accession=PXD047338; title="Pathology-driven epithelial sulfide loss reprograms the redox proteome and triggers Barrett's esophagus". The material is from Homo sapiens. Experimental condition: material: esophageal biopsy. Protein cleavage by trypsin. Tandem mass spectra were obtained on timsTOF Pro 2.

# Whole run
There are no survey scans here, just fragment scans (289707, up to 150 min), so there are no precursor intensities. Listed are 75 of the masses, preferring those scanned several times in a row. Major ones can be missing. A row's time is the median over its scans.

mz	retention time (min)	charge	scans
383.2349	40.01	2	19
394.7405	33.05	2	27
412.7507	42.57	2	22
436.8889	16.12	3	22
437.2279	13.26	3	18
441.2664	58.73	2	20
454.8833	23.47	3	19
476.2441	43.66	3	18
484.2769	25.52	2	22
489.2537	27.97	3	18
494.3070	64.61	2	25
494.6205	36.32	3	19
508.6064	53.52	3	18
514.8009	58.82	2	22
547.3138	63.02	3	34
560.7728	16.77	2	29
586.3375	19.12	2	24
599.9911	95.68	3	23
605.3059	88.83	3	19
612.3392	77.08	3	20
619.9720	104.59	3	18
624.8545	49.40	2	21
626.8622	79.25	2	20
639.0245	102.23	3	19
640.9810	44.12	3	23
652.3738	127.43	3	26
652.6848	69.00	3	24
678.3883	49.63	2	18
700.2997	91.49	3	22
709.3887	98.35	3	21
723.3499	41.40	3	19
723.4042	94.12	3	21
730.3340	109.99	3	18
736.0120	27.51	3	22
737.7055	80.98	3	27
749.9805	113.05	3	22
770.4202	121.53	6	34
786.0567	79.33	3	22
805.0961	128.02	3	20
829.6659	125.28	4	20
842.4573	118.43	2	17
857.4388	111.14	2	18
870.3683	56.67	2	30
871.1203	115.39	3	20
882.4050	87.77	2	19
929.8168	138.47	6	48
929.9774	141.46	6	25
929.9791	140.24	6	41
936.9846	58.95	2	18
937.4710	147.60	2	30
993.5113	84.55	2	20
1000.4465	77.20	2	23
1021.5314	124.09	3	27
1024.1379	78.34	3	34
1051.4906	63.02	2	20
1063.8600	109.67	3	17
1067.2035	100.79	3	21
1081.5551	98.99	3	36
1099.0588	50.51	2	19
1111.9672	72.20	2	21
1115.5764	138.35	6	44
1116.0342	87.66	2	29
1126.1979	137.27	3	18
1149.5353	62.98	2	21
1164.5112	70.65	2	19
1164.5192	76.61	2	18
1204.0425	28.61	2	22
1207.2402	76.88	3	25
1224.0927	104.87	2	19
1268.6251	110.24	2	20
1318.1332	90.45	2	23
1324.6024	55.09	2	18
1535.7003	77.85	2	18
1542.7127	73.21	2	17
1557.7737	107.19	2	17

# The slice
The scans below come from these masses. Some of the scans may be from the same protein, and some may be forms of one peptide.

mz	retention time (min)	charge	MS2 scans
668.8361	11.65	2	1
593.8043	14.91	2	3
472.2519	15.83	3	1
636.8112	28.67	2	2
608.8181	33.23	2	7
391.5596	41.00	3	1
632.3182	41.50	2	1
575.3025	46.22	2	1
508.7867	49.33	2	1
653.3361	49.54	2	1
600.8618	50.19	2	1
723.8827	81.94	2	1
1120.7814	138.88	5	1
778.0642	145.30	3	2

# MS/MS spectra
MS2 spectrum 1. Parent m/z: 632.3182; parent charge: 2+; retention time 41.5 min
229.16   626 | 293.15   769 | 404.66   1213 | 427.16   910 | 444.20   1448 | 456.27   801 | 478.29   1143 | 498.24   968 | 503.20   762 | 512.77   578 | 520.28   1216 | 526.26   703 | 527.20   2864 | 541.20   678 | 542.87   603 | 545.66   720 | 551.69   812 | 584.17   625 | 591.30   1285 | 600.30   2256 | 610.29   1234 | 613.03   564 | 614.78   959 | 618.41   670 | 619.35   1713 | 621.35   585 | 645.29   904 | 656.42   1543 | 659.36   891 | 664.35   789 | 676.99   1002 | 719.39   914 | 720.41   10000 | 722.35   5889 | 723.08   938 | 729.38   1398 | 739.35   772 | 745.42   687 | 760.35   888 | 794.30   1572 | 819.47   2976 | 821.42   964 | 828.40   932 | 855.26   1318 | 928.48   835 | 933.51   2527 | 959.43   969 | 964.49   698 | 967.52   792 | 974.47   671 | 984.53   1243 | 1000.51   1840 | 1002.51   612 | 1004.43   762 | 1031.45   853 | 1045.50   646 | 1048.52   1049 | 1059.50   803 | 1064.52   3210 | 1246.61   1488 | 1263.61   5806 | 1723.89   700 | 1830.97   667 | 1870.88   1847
Best hit: GSADNVTVM[Oxidation]VVR (confidence 0.90)
Protein: Integrin-linked kinase-associated serine/threonine phosphatase 2C (ILKAP, Q9H0C8)
Marked peaks: 520.28 = y(4); 619.35 = y(5); 720.41 = y(6); 819.47 = y(7); 933.51 = y(8); 1048.52 = y(9); 645.29 = b(7); 427.16 = b(5)-H2O; 527.20 = b(6)-NH3

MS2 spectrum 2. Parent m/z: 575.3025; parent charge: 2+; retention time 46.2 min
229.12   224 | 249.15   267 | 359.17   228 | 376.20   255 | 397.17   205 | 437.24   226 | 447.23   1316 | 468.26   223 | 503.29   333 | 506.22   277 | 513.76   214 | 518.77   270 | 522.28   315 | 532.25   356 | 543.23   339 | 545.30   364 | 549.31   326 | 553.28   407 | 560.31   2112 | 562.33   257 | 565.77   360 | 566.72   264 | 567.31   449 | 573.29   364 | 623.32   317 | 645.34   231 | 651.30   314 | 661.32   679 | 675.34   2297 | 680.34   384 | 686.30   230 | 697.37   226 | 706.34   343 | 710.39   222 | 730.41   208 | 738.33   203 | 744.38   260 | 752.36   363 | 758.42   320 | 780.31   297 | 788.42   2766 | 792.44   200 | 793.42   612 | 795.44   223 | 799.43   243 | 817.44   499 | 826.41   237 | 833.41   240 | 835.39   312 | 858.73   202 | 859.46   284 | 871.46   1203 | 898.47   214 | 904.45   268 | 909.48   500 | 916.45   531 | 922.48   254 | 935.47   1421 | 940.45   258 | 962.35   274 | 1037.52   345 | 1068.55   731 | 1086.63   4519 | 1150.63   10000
Best hit: LTM[Oxidation]LDIASNR (confidence 0.99)
Protein: Protein phosphatase 1 regulatory subunit 7 (PPP1R7, Q15435)
Marked peaks: 376.20 = y(3); 447.23 = y(4); 560.31 = y(5); 675.34 = y(6); 788.42 = y(7); 935.47 = y(8); 518.77 = y(9) 2+; 359.17 = y(3)-NH3; 871.46 = y(8)-CH4SO

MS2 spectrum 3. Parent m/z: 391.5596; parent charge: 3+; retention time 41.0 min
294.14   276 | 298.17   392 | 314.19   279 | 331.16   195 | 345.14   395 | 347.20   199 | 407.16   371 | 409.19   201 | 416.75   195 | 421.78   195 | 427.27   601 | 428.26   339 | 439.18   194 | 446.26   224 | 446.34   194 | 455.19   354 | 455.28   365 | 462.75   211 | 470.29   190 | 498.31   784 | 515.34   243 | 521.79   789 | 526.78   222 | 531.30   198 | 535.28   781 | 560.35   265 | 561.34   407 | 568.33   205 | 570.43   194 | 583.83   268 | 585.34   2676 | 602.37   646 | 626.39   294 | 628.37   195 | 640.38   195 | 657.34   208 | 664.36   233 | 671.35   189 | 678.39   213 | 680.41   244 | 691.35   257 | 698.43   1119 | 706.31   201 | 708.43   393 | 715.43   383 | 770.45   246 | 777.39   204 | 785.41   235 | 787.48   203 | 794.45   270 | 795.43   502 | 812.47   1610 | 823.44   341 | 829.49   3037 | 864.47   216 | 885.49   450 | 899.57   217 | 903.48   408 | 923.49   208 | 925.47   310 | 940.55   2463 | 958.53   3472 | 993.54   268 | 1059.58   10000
Best hit: LTENLSALRR (confidence 0.99)
Protein: Protein bicaudal D homolog 2 (BICD2, Q8TD16)
Marked peaks: 515.34 = y(4); 602.37 = y(5); 829.49 = y(7); 958.53 = y(8); 1059.58 = y(9); 314.19 = y(2)-NH3; 427.27 = y(3)-NH3; 498.31 = y(4)-NH3; 585.34 = y(5)-NH3; 698.43 = y(6)-NH3; 812.47 = y(7)-NH3; 345.14 = internal TEN; 428.26 = internal SALR

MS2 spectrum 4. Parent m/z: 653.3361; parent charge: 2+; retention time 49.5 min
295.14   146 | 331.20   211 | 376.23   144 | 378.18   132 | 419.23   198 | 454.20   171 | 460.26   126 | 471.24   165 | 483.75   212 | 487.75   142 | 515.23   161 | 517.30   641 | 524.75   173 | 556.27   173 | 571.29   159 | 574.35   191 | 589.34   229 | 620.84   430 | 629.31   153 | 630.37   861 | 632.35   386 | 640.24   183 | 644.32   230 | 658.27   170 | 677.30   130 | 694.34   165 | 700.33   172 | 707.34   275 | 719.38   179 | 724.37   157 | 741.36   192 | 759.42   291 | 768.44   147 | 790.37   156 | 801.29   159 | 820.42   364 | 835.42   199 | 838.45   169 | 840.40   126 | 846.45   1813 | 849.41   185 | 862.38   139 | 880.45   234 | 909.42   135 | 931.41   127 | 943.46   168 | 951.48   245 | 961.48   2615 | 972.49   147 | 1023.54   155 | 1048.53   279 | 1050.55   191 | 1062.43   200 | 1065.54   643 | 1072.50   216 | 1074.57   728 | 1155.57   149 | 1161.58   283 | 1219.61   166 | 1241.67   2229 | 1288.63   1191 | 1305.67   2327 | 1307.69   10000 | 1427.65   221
Best hit: SGSLDSELSVSPK (confidence 0.90)
Protein: A-kinase anchor protein 13 (AKAP13, Q12802)
Marked peaks: 331.20 = y(3); 517.30 = y(5); 630.37 = y(6); 759.42 = y(7); 846.45 = y(8); 961.48 = y(9); 1074.57 = y(10); 1161.58 = y(11); 943.46 = y(9)-H2O; 658.27 = b(7)-H2O; 644.32 = precursor-H2O 2+

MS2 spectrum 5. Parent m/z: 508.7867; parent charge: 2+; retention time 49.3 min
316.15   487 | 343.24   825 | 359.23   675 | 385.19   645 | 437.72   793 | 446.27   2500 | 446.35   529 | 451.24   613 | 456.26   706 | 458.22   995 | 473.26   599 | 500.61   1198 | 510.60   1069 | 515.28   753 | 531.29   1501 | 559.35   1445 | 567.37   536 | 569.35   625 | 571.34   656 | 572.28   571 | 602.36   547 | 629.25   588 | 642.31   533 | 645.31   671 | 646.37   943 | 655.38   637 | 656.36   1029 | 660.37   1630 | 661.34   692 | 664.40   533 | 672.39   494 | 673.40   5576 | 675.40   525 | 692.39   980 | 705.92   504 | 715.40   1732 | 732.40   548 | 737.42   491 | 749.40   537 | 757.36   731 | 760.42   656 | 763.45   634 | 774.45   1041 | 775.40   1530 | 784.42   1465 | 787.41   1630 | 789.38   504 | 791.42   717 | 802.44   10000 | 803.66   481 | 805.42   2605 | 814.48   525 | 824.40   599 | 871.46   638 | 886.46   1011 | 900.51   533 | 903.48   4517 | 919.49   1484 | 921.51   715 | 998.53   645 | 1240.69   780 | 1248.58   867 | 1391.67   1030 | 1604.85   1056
Against scan 3, the neutral mass is about 156.10 Da lighter. Moved by the same mass: scan 3's y(4) to 359.23 (y(3) here), y(5) to 446.27 (y(4) here), y(7) to 673.40 (y(6) here), y(8) to 802.44 (y(7) here), y(9) to 903.48 (y(8) here).
Best hit: LTENLSALR (confidence 0.99)
Protein: Protein bicaudal D homolog 2 (BICD2, Q8TD16)
Marked peaks: 359.23 = y(3); 446.27 = y(4); 559.35 = y(5); 673.40 = y(6); 802.44 = y(7); 903.48 = y(8); 458.22 = b(4); 655.38 = y(6)-H2O; 656.36 = y(6)-NH3; 784.42 = y(7)-H2O; 886.46 = y(8)-NH3

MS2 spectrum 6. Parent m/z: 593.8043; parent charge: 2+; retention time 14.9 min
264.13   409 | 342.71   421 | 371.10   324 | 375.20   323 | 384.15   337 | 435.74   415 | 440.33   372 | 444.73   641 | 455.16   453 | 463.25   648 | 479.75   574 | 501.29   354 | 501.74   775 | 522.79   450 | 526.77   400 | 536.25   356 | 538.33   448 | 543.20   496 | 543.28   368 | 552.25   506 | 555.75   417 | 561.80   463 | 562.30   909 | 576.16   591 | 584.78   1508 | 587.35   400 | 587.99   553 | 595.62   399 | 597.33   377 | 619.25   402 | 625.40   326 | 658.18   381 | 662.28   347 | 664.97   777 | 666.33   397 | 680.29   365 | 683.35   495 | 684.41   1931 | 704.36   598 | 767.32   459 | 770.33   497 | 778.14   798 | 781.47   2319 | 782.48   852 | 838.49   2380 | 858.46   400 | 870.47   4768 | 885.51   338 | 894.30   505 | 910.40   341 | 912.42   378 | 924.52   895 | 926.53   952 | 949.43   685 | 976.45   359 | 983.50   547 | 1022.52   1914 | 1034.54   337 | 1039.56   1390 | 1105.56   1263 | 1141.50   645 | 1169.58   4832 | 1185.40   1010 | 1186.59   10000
Best hit: M[Oxidation]NSGPPGLGGKR (confidence 0.90)
Protein: Ribosome biogenesis regulatory protein homolog (RRS1, Q15050)
Marked peaks: 587.35 = y(6); 684.41 = y(7); 342.71 = y(7) 2+; 781.47 = y(8); 838.49 = y(9); 1039.56 = y(11); 1022.52 = y(11)-NH3; 561.80 = precursor-CH4SO 2+

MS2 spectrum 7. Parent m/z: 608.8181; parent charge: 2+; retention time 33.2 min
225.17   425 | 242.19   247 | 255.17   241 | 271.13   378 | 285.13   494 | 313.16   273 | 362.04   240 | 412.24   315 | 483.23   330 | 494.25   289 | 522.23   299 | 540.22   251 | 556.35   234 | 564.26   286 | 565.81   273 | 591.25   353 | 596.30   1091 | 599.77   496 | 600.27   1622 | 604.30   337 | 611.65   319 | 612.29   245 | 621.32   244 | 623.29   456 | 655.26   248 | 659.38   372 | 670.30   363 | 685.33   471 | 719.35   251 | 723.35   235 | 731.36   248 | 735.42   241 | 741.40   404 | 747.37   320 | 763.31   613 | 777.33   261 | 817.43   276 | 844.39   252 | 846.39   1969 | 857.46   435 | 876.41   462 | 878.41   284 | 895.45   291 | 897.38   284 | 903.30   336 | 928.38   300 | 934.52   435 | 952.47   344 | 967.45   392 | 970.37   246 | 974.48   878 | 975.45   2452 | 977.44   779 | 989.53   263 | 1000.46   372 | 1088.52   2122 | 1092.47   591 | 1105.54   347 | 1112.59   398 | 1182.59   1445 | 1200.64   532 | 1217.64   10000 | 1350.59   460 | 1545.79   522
Best hit: KLESYFQSSK (confidence 0.30)
Protein: E3 ubiquitin-protein ligase DTX3L (DTX3L, Q8TDB6), if the peptide is right
Marked peaks: 596.30 = y(5); 846.39 = y(7); 975.45 = y(8); 1088.52 = y(9); 242.19 = b(2); 621.32 = b(5); 604.30 = b(5)-NH3; 483.23 = b(8)-H2O 2+

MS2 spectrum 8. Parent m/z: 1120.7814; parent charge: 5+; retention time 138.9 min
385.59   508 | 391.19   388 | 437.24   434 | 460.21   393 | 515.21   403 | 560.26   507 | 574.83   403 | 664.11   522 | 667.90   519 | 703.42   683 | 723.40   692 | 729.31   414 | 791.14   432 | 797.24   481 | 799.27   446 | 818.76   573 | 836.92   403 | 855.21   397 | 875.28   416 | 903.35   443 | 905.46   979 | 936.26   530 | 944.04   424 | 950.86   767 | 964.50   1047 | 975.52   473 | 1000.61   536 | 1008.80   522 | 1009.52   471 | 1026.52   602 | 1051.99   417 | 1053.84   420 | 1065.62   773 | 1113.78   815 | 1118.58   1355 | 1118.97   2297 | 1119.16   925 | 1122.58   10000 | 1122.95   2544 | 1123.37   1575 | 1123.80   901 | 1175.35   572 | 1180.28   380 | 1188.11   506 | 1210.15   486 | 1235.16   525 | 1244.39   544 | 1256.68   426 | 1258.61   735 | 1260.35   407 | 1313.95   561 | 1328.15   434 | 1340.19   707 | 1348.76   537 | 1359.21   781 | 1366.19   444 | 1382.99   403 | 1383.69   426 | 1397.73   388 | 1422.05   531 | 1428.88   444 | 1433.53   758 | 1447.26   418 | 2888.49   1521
Best hit: unknown

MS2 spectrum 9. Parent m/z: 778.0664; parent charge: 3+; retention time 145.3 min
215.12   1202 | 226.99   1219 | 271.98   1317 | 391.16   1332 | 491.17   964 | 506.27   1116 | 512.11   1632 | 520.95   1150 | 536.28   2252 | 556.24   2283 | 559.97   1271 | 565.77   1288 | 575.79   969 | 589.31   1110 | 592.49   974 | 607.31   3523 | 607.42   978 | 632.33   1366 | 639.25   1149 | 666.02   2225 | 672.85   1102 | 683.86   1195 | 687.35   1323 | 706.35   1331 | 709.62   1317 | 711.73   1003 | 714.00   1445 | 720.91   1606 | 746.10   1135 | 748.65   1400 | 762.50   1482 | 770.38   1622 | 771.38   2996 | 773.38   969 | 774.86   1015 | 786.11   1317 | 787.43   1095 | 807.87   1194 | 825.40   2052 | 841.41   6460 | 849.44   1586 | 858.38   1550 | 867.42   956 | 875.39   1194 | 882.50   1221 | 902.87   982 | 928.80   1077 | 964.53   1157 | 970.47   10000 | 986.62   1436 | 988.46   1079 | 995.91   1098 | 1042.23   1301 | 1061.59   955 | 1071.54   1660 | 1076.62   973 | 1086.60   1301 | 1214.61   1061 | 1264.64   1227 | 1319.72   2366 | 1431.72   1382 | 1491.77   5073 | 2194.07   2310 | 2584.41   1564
Best hit: FKPFTVEIVDSVEAYATM[Oxidation]LR (confidence 0.90)
Protein: Phosphoglucomutase-1 (PGM1, P36871)
Marked peaks: 536.28 = y(4); 770.38 = y(6); 841.41 = y(7); 849.44 = b(7); 1061.59 = b(9); 632.33 = b(11) 2+; 1491.77 = b(13); 589.31 = y(5)-H2O; 672.85 = b(12)-H2O 2+

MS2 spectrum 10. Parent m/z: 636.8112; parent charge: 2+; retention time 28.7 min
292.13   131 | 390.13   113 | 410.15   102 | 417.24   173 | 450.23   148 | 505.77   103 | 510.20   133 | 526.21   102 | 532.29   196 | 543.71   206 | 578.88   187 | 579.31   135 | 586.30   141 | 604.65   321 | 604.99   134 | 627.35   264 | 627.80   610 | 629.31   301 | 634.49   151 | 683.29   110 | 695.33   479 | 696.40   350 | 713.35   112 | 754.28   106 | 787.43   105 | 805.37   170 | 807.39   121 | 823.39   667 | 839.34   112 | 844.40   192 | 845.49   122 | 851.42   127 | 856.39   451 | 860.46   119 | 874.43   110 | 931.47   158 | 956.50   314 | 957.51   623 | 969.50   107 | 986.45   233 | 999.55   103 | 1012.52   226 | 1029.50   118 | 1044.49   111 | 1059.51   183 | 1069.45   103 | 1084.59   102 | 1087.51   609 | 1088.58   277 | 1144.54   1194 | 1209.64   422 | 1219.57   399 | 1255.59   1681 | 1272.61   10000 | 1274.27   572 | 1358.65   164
Best hit: KGTYQYDLER (confidence 0.99)
Protein: A-kinase anchor protein 13 (AKAP13, Q12802)
Marked peaks: 417.24 = y(3); 695.33 = y(5); 823.39 = y(6); 986.45 = y(7); 1087.51 = y(8); 1144.54 = y(9); 450.23 = b(4); 856.39 = b(7); 805.37 = y(6)-H2O; 839.34 = b(7)-NH3; 627.80 = precursor-H2O 2+; 1272.61 = precursor

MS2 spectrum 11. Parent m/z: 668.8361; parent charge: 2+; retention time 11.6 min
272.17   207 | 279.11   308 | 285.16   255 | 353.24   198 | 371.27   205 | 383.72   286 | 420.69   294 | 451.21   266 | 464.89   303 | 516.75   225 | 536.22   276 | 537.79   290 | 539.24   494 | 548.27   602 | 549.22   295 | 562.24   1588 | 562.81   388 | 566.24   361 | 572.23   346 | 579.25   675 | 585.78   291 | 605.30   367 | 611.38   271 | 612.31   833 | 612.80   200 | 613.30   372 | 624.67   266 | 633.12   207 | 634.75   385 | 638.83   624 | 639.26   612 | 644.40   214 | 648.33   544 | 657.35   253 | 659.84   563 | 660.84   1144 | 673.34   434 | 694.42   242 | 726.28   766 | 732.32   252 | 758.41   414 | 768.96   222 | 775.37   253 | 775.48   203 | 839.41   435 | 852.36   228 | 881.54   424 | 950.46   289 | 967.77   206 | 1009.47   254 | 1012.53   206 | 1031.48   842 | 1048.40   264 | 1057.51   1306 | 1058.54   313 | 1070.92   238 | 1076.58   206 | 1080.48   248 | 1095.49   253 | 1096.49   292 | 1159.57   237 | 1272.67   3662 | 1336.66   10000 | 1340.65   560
Best hit: LKQQLM[Oxidation]QM[Oxidation]ER (confidence 0.90)
Protein: Protein bicaudal D homolog 2 (BICD2, Q8TD16)
Marked peaks: 579.25 = y(4); 726.28 = y(5); 1095.49 = y(8); 611.38 = b(5); 758.41 = b(6); 775.37 = y(6)-CH4SO; 1031.48 = y(8)-CH4SO; 539.24 = y(8)-H2O 2+; 694.42 = b(6)-CH4SO; 1336.66 = precursor; 1096.49 = y(8) 13C

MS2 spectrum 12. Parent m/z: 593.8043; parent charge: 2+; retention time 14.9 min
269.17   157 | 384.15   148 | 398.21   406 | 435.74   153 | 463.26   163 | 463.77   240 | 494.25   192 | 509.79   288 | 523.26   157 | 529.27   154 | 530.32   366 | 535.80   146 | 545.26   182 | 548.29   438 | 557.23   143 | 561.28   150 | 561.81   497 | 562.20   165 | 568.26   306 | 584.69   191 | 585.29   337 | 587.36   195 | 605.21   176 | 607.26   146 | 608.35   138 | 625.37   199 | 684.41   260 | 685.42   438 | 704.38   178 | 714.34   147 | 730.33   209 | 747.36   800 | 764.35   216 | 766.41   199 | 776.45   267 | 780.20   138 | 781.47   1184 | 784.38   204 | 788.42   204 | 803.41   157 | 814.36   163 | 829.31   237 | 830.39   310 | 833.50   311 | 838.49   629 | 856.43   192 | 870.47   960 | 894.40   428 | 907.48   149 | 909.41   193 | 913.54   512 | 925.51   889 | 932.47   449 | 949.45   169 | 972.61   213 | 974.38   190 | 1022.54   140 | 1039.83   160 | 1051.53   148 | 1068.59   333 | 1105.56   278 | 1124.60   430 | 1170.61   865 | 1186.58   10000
Same precursor as scan 6 and at about the same time. The peaks in common include that scan's y(6), y(7), y(8) and y(9).
Best hit: M[Oxidation]NSGPPGLGGKR (confidence 0.90)
Protein: Ribosome biogenesis regulatory protein homolog (RRS1, Q15050)
Marked peaks: 587.36 = y(6); 684.41 = y(7); 781.47 = y(8); 838.49 = y(9); 925.51 = y(10); 463.26 = y(10) 2+; 1022.54 = y(11)-NH3; 585.29 = precursor-NH3 2+

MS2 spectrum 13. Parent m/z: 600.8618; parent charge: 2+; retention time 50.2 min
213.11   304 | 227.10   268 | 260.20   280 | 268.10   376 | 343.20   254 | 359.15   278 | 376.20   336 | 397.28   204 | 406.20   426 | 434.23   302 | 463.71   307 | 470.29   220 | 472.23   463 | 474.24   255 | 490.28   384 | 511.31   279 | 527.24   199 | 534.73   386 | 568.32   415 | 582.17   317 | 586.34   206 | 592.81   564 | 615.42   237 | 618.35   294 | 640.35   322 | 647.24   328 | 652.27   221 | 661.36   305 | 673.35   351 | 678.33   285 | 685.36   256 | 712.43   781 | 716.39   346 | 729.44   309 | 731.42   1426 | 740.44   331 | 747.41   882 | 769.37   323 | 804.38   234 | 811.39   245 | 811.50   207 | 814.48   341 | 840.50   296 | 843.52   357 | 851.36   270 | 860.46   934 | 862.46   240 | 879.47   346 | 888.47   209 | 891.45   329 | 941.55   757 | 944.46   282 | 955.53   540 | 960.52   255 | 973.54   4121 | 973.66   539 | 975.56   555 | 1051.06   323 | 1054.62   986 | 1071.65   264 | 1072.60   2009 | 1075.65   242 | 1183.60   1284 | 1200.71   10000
Best hit: KVLELQTELK (confidence 0.99)
Protein: Protein bicaudal D homolog 2 (BICD2, Q8TD16)
Marked peaks: 260.20 = y(2); 490.28 = y(4); 618.35 = y(5); 731.42 = y(6); 860.46 = y(7); 973.54 = y(8); 1072.60 = y(9); 470.29 = b(4); 1054.62 = b(9); 955.53 = y(8)-H2O; 1200.71 = precursor; 343.20 = internal LQT; 472.23 = internal ELQT

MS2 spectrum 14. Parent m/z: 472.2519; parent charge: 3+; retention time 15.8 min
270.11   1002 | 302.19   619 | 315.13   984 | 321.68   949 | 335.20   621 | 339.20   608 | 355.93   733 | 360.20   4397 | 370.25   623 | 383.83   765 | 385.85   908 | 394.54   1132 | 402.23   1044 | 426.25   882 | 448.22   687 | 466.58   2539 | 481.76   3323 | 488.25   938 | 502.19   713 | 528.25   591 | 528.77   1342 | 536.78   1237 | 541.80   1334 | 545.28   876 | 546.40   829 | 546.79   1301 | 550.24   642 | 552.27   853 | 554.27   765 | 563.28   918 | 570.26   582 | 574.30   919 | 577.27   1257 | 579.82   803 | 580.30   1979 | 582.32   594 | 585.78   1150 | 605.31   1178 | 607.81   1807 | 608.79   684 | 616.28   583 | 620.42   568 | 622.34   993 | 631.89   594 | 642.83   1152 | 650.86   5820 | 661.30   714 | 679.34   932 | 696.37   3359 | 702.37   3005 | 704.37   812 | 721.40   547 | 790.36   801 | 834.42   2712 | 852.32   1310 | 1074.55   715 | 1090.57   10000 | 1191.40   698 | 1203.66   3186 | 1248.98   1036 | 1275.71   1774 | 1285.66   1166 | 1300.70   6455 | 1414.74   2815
Best hit: NPLQKDPQYRR (confidence 0.99)
Protein: Protein phosphatase 1 regulatory subunit 7 (PPP1R7, Q15435)
Marked peaks: 622.34 = y(4); 360.20 = y(5) 2+; 834.42 = y(6); 481.76 = y(7) 2+; 1090.57 = y(8); 1203.66 = y(9); 1300.70 = y(10); 650.86 = y(10) 2+; 696.37 = b(6); 605.31 = y(4)-NH3; 702.37 = y(5)-NH3; 679.34 = b(6)-NH3; 466.58 = precursor-NH3 3+; 339.20 = internal PLQ; 582.32 = internal PLQKD

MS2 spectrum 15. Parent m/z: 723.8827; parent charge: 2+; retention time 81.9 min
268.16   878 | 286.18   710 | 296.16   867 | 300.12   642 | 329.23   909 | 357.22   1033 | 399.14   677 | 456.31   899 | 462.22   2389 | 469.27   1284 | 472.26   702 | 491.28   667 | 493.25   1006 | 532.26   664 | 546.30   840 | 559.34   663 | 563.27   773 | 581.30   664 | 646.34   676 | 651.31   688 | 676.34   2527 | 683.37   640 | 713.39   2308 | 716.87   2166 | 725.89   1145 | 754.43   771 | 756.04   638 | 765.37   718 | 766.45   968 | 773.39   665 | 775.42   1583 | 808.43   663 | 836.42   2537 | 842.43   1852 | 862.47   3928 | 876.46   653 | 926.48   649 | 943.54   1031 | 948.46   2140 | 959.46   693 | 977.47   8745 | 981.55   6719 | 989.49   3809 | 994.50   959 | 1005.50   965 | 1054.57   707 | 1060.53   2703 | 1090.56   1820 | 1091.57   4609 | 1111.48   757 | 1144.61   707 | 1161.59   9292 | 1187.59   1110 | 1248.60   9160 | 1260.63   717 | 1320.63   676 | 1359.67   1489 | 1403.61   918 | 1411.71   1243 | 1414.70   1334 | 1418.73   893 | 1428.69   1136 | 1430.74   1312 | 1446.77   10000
Best hit: ATLALDSVLTEEGK (confidence 0.99)
Protein: A-kinase anchor protein 13 (AKAP13, Q12802)
Marked peaks: 462.22 = y(4); 563.27 = y(5); 676.34 = y(6); 775.42 = y(7); 977.47 = y(9); 1090.56 = y(10); 1161.59 = y(11); 581.30 = y(11) 2+; 357.22 = b(4); 959.46 = y(9)-H2O; 268.16 = b(3)-H2O; 1446.77 = precursor

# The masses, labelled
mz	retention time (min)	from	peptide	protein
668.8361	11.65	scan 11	LKQQLM[Oxidation]QM[Oxidation]ER	BICD2
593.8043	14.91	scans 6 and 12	M[Oxidation]NSGPPGLGGKR	RRS1
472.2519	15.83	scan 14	NPLQKDPQYRR	PPP1R7
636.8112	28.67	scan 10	KGTYQYDLER	AKAP13
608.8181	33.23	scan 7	KLESYFQSSK (only a guess)	DTX3L, if the peptide is right
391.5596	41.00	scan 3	LTENLSALRR	BICD2
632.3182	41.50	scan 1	GSADNVTVM[Oxidation]VVR	ILKAP
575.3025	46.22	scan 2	LTM[Oxidation]LDIASNR	PPP1R7
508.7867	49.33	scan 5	LTENLSALR	BICD2
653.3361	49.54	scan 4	SGSLDSELSVSPK	AKAP13
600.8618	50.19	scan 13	KVLELQTELK	BICD2
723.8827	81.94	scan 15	ATLALDSVLTEEGK	AKAP13
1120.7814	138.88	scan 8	unlabelled	-
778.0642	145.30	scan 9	FKPFTVEIVDSVEAYATM[Oxidation]LR	PGM1

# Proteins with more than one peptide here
- Scans 2 and 14: 2 peptides of Protein phosphatase 1 regulatory subunit 7 (PPP1R7, Q15435). These scans cover residues 276-285 and 331-341 of its 360 residues.
- Scans 3, 5, 11 and 13: 4 peptides of Protein bicaudal D homolog 2 (BICD2, Q8TD16). These scans cover residues 117-126, 348-357 and 390-399 of its 824 residues.
- Scans 4, 10 and 15: 3 peptides of A-kinase anchor protein 13 (AKAP13, Q12802). These scans cover residues 900-913, 2644-2653 and 2718-2730 of its 2813 residues.